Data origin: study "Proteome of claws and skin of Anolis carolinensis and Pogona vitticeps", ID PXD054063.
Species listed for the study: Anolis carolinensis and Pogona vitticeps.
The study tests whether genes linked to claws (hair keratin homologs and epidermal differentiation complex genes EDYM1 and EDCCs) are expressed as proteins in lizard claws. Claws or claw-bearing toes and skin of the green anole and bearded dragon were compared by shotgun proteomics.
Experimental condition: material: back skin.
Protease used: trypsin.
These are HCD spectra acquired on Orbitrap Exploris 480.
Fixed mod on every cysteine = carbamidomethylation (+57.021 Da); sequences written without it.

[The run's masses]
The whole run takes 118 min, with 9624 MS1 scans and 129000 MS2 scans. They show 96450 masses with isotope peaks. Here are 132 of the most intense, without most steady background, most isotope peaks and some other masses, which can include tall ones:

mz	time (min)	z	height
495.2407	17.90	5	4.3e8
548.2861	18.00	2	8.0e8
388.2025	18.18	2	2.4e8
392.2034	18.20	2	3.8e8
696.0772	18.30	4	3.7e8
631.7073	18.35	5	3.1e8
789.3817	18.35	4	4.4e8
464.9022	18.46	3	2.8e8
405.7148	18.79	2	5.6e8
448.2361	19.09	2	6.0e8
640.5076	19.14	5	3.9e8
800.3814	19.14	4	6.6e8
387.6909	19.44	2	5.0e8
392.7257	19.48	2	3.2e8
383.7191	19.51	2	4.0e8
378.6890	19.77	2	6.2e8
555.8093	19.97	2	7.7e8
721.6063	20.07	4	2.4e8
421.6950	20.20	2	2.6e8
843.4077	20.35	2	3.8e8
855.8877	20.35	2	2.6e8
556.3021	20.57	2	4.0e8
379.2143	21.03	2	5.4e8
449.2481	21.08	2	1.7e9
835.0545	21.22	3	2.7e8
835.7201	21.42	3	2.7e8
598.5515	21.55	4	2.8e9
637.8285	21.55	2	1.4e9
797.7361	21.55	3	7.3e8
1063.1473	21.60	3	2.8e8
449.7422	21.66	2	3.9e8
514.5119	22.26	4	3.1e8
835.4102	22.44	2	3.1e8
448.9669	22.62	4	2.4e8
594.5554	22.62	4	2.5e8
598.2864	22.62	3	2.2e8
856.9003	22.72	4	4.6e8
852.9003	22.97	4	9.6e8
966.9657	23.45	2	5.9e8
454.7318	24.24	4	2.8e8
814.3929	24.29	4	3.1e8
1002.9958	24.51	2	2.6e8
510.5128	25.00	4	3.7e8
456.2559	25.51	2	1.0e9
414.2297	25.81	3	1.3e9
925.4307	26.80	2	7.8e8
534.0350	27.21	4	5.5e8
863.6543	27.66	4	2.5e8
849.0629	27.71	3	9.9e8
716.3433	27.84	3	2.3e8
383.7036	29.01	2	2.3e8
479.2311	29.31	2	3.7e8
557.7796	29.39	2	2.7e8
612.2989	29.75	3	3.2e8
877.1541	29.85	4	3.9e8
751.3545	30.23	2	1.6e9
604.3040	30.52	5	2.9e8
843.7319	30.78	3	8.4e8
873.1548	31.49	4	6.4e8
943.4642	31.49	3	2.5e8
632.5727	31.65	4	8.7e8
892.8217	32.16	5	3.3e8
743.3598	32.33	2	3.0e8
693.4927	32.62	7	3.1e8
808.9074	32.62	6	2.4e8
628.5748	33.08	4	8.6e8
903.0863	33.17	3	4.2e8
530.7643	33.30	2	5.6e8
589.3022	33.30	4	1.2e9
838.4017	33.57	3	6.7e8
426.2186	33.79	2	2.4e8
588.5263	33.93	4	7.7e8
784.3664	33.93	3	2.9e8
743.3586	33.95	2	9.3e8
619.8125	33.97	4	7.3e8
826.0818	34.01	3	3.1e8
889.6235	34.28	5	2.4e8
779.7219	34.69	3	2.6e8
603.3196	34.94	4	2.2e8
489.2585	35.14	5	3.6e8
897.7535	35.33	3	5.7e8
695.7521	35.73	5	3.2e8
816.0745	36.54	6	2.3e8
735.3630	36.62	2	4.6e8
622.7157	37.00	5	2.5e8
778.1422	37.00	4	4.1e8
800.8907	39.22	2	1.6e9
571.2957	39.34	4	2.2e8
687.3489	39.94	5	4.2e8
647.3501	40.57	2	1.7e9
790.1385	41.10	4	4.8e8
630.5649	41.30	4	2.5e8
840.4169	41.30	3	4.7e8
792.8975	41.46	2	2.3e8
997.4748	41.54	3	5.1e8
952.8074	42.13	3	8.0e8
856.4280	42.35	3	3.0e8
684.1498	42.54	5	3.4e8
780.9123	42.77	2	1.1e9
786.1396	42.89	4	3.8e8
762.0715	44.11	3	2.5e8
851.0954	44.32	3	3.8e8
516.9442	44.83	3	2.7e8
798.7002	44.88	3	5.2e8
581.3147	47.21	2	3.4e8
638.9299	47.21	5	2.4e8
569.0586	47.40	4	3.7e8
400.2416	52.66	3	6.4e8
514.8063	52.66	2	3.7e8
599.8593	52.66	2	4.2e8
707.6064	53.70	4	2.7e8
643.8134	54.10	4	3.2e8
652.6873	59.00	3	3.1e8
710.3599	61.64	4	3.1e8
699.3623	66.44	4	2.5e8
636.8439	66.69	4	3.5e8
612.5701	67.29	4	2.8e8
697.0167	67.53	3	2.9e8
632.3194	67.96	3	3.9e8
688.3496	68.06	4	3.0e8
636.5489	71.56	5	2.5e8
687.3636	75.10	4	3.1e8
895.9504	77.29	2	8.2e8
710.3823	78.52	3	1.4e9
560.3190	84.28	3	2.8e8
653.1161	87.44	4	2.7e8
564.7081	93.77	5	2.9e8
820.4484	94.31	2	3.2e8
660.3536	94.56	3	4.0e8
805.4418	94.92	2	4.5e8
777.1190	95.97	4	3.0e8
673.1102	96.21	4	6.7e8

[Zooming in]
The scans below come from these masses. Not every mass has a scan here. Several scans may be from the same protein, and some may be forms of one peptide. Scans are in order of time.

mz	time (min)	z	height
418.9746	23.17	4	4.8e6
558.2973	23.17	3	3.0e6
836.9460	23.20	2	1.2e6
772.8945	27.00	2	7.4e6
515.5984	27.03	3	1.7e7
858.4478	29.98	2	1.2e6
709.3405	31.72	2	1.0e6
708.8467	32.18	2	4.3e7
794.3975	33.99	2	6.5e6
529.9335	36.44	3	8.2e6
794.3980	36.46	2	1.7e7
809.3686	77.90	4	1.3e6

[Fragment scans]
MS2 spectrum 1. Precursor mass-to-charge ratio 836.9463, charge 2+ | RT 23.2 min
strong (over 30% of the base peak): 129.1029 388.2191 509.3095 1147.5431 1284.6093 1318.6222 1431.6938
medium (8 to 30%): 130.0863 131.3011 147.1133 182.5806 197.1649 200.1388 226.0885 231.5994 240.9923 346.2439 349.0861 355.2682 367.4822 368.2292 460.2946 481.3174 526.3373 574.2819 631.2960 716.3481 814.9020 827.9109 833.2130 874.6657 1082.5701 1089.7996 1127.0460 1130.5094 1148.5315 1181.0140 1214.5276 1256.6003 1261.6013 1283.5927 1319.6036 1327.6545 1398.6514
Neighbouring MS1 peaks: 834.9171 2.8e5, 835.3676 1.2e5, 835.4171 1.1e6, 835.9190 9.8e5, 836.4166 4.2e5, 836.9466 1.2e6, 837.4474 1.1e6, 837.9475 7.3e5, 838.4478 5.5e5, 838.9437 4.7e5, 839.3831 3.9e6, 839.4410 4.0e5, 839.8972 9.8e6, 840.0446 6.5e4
Peak assignments: 1147.5431 y(10), 129.1029 y(1)-H2O, 1318.6222 y(12), 1431.6938 y(13), 509.3095 b(5)-NH3, 716.3481 y(13)++, 355.2682 b(3), 1327.6545 b(12), 1261.6013 y(11), 1398.6514 b(13), 147.1133 y(1), 526.3373 b(5), 130.0863 y(1)-NH3, 1130.5094 y(10)-NH3, 346.2439 y(3), 574.2819 y(10)++, 200.1388 int. AK, 631.2960 y(11)++, 460.2946 y(4)
Proposed peptides:
1) KILGNPSNEEMNAKK (confidence 0.99)
Source protein: Calglandulin (MYL1, A0A6J0SRC1)

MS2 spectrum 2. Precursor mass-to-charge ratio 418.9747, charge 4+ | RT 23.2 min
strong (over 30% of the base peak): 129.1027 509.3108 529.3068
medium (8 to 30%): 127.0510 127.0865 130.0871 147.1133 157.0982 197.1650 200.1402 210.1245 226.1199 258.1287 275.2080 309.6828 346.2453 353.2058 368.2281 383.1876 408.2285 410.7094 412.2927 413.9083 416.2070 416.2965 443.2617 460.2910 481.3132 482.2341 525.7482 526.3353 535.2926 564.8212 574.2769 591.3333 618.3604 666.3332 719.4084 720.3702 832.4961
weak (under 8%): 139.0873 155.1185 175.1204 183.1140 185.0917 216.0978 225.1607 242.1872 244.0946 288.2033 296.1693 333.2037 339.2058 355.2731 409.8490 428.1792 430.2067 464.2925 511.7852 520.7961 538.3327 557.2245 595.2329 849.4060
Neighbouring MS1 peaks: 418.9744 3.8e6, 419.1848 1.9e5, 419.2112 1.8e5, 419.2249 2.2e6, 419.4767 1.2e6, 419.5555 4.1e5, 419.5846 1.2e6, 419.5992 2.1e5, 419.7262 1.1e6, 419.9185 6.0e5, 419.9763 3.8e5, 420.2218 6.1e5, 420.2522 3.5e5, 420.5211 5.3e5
Same neutral mass as scan 1, in a different charge state and at about the same time. Shared peaks include scan 1's b(3), b(5), y(1), y(3), y(4) and y(10)++.
Peak assignments: 129.1027 y(1)-H2O, 509.3108 b(5)-NH3, 720.3702 y(6), 460.2910 y(4), 147.1133 y(1), 526.3353 b(5), 591.3333 y(5), 574.2769 y(10)++, 383.1876 y(10)+++, 525.7482 y(9)++, 412.2927 b(4), 416.2070 y(7)-H2O++, 346.2453 y(3), 482.2341 y(8)++, 443.2617 y(4)-NH3, 275.2080 y(2), 130.0871 y(1)-NH3, 849.4060 y(7), 557.2245 int. PSNEE, 355.2731 b(3), 242.1872 b(2), 296.1693 y(5)++, 428.1792 int. PSNE, 225.1607 b(2)-NH3
Proposed peptides:
1) KILGNPSNEEMNAKK (confidence 0.99)
Source protein: Calglandulin (MYL1, A0A6J0SRC1)

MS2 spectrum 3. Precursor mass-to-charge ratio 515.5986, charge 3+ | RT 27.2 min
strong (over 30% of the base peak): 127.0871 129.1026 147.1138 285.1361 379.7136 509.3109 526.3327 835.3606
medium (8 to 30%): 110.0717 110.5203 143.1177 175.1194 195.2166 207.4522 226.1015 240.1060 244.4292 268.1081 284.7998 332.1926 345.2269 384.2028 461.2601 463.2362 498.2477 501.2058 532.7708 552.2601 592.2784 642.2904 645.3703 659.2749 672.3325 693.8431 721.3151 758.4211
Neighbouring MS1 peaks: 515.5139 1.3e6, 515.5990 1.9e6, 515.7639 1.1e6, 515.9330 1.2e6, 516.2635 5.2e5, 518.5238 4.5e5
Against scan 2, the neutral mass is about 128.10 Da lighter. Recurring here: scan 2's b(5) and y(1). Shifted by that mass: that scan's y(4) to 332.1926 (y(3) here), y(5) to 463.2362 (y(4) here), y(6) to 592.2784 (y(5) here), y(7) to 721.3151 (y(6) here).
Peak assignments: 129.1026 y(1)-H2O, 509.3109 b(5)-NH3, 147.1138 y(1), 835.3606 y(7), 526.3327 b(5), 721.3151 y(6), 463.2362 y(4), 592.2784 y(5), 332.1926 y(3), 532.7708 b(10)-H2O++
Proposed peptides:
1) KILGNPSNEEMNAK (confidence 0.99)
Source protein: Calglandulin (MYL1, A0A6J0SRC1)

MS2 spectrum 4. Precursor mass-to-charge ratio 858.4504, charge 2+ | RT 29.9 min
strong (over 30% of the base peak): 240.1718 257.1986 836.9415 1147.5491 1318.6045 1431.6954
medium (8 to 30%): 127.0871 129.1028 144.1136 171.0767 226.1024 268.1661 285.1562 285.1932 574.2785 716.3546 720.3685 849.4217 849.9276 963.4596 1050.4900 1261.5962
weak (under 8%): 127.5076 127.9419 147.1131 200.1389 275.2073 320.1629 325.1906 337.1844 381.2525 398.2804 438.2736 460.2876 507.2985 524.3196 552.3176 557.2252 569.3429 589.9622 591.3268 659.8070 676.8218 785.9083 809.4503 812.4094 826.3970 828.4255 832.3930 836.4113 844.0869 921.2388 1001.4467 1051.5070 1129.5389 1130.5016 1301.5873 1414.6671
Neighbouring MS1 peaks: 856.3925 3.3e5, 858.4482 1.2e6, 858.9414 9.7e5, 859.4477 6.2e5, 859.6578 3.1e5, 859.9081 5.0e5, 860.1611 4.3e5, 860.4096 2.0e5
Against scan 1, this peptide measures about 43.01 Da heavier. Recurring here: that scan's y(1), y(4), y(10), y(10)++, y(11), y(12), y(13) and y(13)++. Shifted by that mass: scan 1's b(3) to 398.2804, b(5) to 569.3429.
Peak assignments: 1147.5491 y(10), 1318.6045 y(12), 1431.6954 y(13), 257.1986 a(2), 129.1028 y(1)-H2O, 716.3546 y(13)++, 285.1932 b(2), 144.1136 a(1), 268.1661 b(2)-NH3, 849.9276 precursor-NH3++, 574.2785 y(10)++, 1261.5962 y(11), 285.1562 int. LGN, 1050.4900 y(9), 963.4596 y(8), 720.3685 y(6), 849.4217 y(7), 275.2073 y(2), 569.3429 b(5), 147.1131 y(1), 1130.5016 y(10)-NH3, 591.3268 y(5), 1301.5873 y(12)-NH3, 1129.5389 y(10)-H2O, 1414.6671 y(13)-NH3, 552.3176 b(5)-NH3, 460.2876 y(4), 398.2804 b(3), 659.8070 y(12)++, 381.2525 b(3)-NH3, 557.2252 int. PSNEE, 832.3930 y(7)-NH3, 200.1389 int. AK, 438.2736 b(4)-NH3, 676.8218 b(12)-H2O++
Proposed peptides:
1) K[+43.0058]ILGNPSNEEMNAKK (confidence 0.60)
2) [+43.0058]-KILGNPSNEEMNAKK (confidence 0.25)
The fragments leave the site open.
Source protein: Calglandulin (MYL1, A0A6J0SRC1)

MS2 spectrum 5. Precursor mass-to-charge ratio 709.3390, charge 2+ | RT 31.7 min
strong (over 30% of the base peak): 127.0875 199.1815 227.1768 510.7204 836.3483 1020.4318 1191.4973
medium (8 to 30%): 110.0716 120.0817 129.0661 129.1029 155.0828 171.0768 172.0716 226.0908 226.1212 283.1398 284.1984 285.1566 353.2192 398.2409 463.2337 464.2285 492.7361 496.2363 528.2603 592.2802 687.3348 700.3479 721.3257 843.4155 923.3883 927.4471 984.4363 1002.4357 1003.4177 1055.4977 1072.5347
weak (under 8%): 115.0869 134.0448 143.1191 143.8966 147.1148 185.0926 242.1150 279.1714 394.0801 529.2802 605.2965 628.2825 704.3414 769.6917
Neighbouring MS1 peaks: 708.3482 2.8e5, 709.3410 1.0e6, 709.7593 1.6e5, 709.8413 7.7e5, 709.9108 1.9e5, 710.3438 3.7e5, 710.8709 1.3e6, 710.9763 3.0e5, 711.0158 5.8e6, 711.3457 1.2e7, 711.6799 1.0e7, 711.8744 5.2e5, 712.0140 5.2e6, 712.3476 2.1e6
Relative to scan 3, the neutral mass is about 127.11 Da lighter. Recurring here: scan 3's y(1), y(4), y(5) and y(6).
Peak assignments: 1020.4318 y(9), 199.1815 a(2), 227.1768 b(2), 510.7204 y(9)++, 836.3483 y(7), 1191.4973 y(11), 923.3883 y(8), 129.1029 y(1)-H2O, 592.2802 y(5), 721.3257 y(6), 284.1984 b(3), 285.1566 int. LGN, 398.2409 b(4), 463.2337 y(4), 1002.4357 y(9)-H2O, 172.0716 int. GN, 1003.4177 y(9)-NH3, 185.0926 int. PS, 147.1148 y(1)
Proposed peptides:
1) ILGNPSN[+0.9840]EEMNAK (confidence 0.98)
Source protein: Calglandulin (MYL1, A0A6J0SRC1)

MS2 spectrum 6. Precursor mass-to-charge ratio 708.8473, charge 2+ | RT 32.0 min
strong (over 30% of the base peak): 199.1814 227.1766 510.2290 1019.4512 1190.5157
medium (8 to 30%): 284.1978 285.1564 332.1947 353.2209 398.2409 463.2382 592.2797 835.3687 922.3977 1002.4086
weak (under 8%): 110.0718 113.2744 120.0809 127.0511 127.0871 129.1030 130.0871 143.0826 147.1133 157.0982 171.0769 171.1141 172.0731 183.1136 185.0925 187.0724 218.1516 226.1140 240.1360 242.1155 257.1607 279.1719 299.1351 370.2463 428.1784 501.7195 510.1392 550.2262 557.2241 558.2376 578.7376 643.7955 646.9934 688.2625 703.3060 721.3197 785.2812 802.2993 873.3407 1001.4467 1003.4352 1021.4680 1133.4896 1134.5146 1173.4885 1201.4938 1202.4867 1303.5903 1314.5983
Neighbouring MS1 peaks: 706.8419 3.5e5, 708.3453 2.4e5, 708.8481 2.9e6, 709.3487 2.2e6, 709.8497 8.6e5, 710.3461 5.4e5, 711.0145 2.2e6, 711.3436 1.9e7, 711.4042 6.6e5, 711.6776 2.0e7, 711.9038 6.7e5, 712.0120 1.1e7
Compared with scan 5, this peptide measures about 0.98 Da lighter. Recurring here: scan 5's b(2), b(3), b(4), y(1), y(4), y(5) and y(6). Shifted by that mass, divided by the ion's charge: scan 5's y(7) to 835.3687, y(8) to 922.3977, y(9) to 1019.4512, y(9)++ to 510.2290, y(11) to 1190.5157.
Peak assignments: 1019.4512 y(9), 199.1814 a(2), 1190.5157 y(11), 227.1766 b(2), 510.2290 y(9)++, 922.3977 y(8), 835.3687 y(7), 284.1978 b(3), 285.1564 int. LGN, 592.2797 y(5), 332.1947 y(3), 398.2409 b(4), 463.2382 y(4), 721.3197 y(6), 1001.4467 y(9)-H2O, 129.1030 y(1)-H2O, 1173.4885 y(11)-NH3, 557.2241 int. PSNEE, 501.7195 y(9)-NH3++, 147.1133 y(1), 172.0731 int. GN, 1133.4896 y(10), 1303.5903 y(12), 171.1141 int. LG, 428.1784 int. PSNE, 370.2463 a(4), 688.2625 int. PSNEEM, 643.7955 y(12)-NH3++, 185.0925 int. PS, 218.1516 y(2), 703.3060 y(6)-H2O, 299.1351 int. NPS, 130.0871 y(1)-NH3, 157.0982 int. PS-CO
Proposed peptides:
1) ILGNPSNEEMNAK (confidence 0.99)
Source protein: Calglandulin (MYL1, A0A6J0SRC1)

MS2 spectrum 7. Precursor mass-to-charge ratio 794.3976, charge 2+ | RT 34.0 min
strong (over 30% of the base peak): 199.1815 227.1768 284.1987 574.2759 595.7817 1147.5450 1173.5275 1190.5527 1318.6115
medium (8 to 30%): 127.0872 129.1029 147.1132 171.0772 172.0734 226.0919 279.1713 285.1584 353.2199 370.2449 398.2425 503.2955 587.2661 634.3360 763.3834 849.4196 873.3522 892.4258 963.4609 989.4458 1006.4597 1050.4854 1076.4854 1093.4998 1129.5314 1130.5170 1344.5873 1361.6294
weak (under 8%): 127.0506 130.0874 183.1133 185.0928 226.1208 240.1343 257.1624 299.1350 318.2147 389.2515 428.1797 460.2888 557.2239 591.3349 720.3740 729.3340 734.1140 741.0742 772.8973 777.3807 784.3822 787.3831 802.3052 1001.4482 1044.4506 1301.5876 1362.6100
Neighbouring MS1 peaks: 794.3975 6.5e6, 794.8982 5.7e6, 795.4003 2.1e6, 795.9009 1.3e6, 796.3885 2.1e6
Against scan 6, this peptide measures about 171.10 Da heavier. Recurring here: that scan's b(2), b(3), b(4) and y(1). Shifted by that mass: that scan's y(2) to 389.2515 (y(3) here), y(3) to 503.2955 (y(4) here), y(4) to 634.3360 (y(5) here), y(5) to 763.3834 (y(6) here), y(6) to 892.4258 (y(7) here).
Peak assignments: 199.1815 a(2), 1190.5527 y(10), 227.1768 b(2), 595.7817 y(10)++, 1173.5275 y(10)-NH3, 284.1987 b(3), 587.2661 y(10)-NH3++, 1361.6294 y(12), 398.2425 b(4), 285.1584 int. LGN, 1093.4998 y(9), 1344.5873 y(12)-NH3, 147.1132 y(1), 129.1029 y(1)-H2O, 1006.4597 y(8), 634.3360 y(5), 892.4258 y(7), 503.2955 y(4), 763.3834 y(6), 1076.4854 y(9)-NH3, 370.2449 a(4), 172.0734 int. GN, 989.4458 y(8)-NH3, 318.2147 y(2), 428.1797 int. PSNE, 557.2239 int. PSNEE, 299.1350 int. NPS, 389.2515 y(3), 130.0874 y(1)-NH3, 185.0928 int. PS, 729.3340 y(13)-NH3++
Proposed peptides:
1) ILGNPSNEEMNAK[+43.0058]K (confidence 0.90)
Source protein: Calglandulin (MYL1, A0A6J0SRC1)

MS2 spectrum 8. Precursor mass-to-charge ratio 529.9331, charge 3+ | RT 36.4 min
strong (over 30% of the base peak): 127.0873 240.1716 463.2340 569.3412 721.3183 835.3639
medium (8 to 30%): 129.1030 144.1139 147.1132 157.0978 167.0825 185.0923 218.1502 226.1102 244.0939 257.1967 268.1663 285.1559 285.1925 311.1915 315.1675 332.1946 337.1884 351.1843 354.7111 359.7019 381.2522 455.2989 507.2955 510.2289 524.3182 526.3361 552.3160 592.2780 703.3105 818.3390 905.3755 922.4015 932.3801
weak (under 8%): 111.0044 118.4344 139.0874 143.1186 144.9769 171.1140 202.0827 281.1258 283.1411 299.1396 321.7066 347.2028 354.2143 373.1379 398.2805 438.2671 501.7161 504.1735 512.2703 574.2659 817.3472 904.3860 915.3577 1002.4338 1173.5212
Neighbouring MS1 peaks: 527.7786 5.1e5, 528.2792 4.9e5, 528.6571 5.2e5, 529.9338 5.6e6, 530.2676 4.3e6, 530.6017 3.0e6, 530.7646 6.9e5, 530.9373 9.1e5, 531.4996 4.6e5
Compared with scan 3, the neutral mass is about 43.00 Da heavier. Shared peaks include that scan's y(1), y(3), y(4), y(5), y(6) and y(7). Moved by the same mass: that scan's b(5) to 569.3412.
Peak assignments: 569.3412 b(5), 835.3639 y(7), 463.2340 y(4), 721.3183 y(6), 592.2780 y(5), 552.3160 b(5)-NH3, 268.1663 b(2)-NH3, 257.1967 a(2), 285.1925 b(2), 332.1946 y(3), 285.1559 int. LGN, 129.1030 y(1)-H2O, 218.1502 y(2), 818.3390 y(7)-NH3, 144.1139 a(1), 510.2289 y(9)++, 922.4015 y(8), 905.3755 y(8)-NH3, 244.0939 int. NE, 315.1675 y(3)-NH3, 157.0978 int. PS-CO, 147.1132 y(1), 381.2522 b(3)-NH3, 703.3105 y(6)-H2O, 167.0825 int. PS-H2O, 185.0923 int. PS, 455.2989 b(4), 398.2805 b(3), 817.3472 y(7)-H2O, 501.7161 y(9)-NH3++, 904.3860 y(8)-H2O, 171.1140 int. LG, 574.2659 y(5)-H2O, 504.1735 int. NEEM, 373.1379 int. NEE, 438.2671 b(4)-NH3, 202.0827 int. SN, 143.1186 int. LG-CO
Proposed peptides:
1) [+43.0058]-KILGNPSNEEMNAK (confidence 0.80)
2) K[+43.0058]ILGNPSNEEMNAK (confidence 0.05)
The fragments leave the site open.
Source protein: Calglandulin (MYL1, A0A6J0SRC1)

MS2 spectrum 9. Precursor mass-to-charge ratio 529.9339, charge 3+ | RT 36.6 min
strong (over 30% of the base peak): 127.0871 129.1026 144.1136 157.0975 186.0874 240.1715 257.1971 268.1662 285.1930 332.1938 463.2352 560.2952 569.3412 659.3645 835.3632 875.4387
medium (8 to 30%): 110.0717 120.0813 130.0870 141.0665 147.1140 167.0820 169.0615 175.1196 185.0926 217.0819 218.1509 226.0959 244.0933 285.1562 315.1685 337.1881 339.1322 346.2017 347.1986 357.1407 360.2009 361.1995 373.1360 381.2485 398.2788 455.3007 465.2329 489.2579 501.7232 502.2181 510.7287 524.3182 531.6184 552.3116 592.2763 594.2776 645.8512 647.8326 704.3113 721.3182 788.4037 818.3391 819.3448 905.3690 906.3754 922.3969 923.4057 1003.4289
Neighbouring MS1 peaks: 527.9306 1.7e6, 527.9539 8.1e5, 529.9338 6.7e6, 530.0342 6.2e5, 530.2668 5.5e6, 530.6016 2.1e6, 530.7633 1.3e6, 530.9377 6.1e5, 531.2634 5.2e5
Relative to scan 3, the neutral mass is about 43.01 Da heavier. Shared peaks include that scan's y(1), y(3), y(4), y(5), y(6) and y(7). Shifted by that mass: scan 3's b(5) to 569.3412.
Peak assignments: 569.3412 b(5), 129.1026 y(1)-H2O, 835.3632 y(7), 285.1930 b(2), 257.1971 a(2), 268.1662 b(2)-NH3, 332.1938 y(3), 144.1136 a(1), 463.2352 y(4), 147.1140 y(1), 552.3116 b(5)-NH3, 721.3182 y(6), 285.1562 int. LGN, 592.2763 y(5), 218.1509 y(2), 373.1360 int. NEE, 922.3969 y(8), 398.2788 b(3), 818.3391 y(7)-NH3, 315.1685 y(3)-NH3, 381.2485 b(3)-NH3, 906.3754 y(8)-NH3 iso1, 130.0870 y(1)-NH3, 905.3690 y(8)-NH3, 455.3007 b(4)
Proposed peptides:
1) K[+43.0058]ILGNPSNEEMNAK (confidence 0.55)
2) [+43.0058]-KILGNPSNEEMNAK (confidence 0.35)
The fragments leave the site open.
Source protein: Calglandulin (MYL1, A0A6J0SRC1)

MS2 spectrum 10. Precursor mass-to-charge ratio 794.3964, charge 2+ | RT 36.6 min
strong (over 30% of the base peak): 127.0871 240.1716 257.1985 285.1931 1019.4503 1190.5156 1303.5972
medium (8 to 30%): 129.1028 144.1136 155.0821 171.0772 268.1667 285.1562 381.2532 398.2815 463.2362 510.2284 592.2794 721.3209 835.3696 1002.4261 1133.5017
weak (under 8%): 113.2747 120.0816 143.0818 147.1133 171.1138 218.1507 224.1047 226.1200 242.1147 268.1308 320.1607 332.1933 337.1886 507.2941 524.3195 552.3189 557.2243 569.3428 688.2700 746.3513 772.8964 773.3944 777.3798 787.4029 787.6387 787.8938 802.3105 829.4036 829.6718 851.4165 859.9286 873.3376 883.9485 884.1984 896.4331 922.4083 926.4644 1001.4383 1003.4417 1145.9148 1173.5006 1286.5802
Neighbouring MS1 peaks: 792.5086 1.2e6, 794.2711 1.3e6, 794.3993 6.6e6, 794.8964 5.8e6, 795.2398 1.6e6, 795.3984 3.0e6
Compared with scan 3, the neutral mass is about 43.00 Da heavier. Shared peaks include scan 3's y(1), y(3), y(4), y(5), y(6) and y(7). Moved by the same mass: that scan's b(5) to 569.3428.
Peak assignments: 1019.4503 y(9), 257.1985 a(2), 1303.5972 y(12), 1190.5156 y(11), 285.1931 b(2), 144.1136 a(1), 268.1667 b(2)-NH3, 285.1562 int. LGN, 1133.5017 y(10), 510.2284 y(9)++, 129.1028 y(1)-H2O, 592.2794 y(5), 463.2362 y(4), 1002.4261 y(9)-NH3, 835.3696 y(7), 381.2532 b(3)-NH3, 721.3209 y(6), 398.2815 b(3), 332.1933 y(3), 552.3189 b(5)-NH3, 147.1133 y(1), 1001.4383 y(9)-H2O, 557.2243 int. PSNEE, 218.1507 y(2), 569.3428 b(5), 1286.5802 y(12)-NH3, 171.1138 int. LG
Proposed peptides:
1) K[+43.0058]ILGNPSNEEMNAK (confidence 0.90)
Source protein: Calglandulin (MYL1, A0A6J0SRC1)

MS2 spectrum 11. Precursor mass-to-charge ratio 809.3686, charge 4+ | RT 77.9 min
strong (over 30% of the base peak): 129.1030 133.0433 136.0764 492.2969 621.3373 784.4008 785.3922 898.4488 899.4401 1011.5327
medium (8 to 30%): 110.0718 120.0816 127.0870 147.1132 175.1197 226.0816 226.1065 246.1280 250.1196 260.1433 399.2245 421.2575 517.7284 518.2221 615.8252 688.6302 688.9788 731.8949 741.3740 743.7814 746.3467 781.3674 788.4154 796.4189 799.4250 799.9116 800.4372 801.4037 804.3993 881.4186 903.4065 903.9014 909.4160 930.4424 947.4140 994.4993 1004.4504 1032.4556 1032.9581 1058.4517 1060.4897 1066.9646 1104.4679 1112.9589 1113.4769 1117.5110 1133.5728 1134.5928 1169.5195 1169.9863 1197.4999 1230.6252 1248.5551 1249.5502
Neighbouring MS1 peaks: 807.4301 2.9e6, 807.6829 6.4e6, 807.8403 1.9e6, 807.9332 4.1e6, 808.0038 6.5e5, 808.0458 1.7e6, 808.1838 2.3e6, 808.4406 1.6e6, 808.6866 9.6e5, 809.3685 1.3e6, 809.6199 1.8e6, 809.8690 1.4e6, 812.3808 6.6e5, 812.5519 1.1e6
Peak assignments: 898.4488 y(7), 621.3373 y(5), 784.4008 y(6), 136.0764 immonium Y, 492.2969 y(4), 1011.5327 y(8), 133.0433 immonium C(cam), 903.9014 b(15)++ iso1, 881.4186 y(7)-NH3, 421.2575 y(3), 781.3674 b(13)++, 1032.9581 b(18)++ iso1, 994.4993 y(8)-NH3, 120.0816 immonium F, 175.1197 y(1), 1117.5110 b(9), 1249.5502 b(10) iso1, 746.3467 b(6), 1248.5551 b(10), 903.4065 b(15)++, 1032.4556 b(18)++, 260.1433 b(2), 688.6302 b(18)+++, 518.2221 b(4)
Proposed peptides:
1) MKEEEVEELMKGQEDSNGCINYEAFVR (confidence 0.98)
Source protein: Calglandulin (MYL1, A0A6J0SRC1)

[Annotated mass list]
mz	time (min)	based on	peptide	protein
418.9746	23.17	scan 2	KILGNPSNEEMNAKK	MYL1
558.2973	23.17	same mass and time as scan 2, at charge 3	KILGNPSNEEMNAKK	MYL1
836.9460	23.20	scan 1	KILGNPSNEEMNAKK	MYL1
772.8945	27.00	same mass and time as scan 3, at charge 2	KILGNPSNEEMNAK	MYL1
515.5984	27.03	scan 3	KILGNPSNEEMNAK	MYL1
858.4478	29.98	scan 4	K[+43.0058]ILGNPSNEEMNAKK (site uncertain)	MYL1
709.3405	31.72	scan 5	ILGNPSN[+0.9840]EEMNAK	MYL1
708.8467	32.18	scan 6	ILGNPSNEEMNAK	MYL1
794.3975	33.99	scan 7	ILGNPSNEEMNAK[+43.0058]K	MYL1
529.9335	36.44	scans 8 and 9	[+43.0058]-KILGNPSNEEMNAK (site uncertain)	MYL1
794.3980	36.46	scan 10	K[+43.0058]ILGNPSNEEMNAK	MYL1
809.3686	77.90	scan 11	MKEEEVEELMKGQEDSNGCINYEAFVR	MYL1

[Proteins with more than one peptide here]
- Scans 1, 2, 3, 4, 5, 6, 7, 8, 9, 10 and 11: 5 peptides of Calglandulin (MYL1, A0A6J0SRC1). These scans cover residues 88-102 and 158-184 of its 189 residues.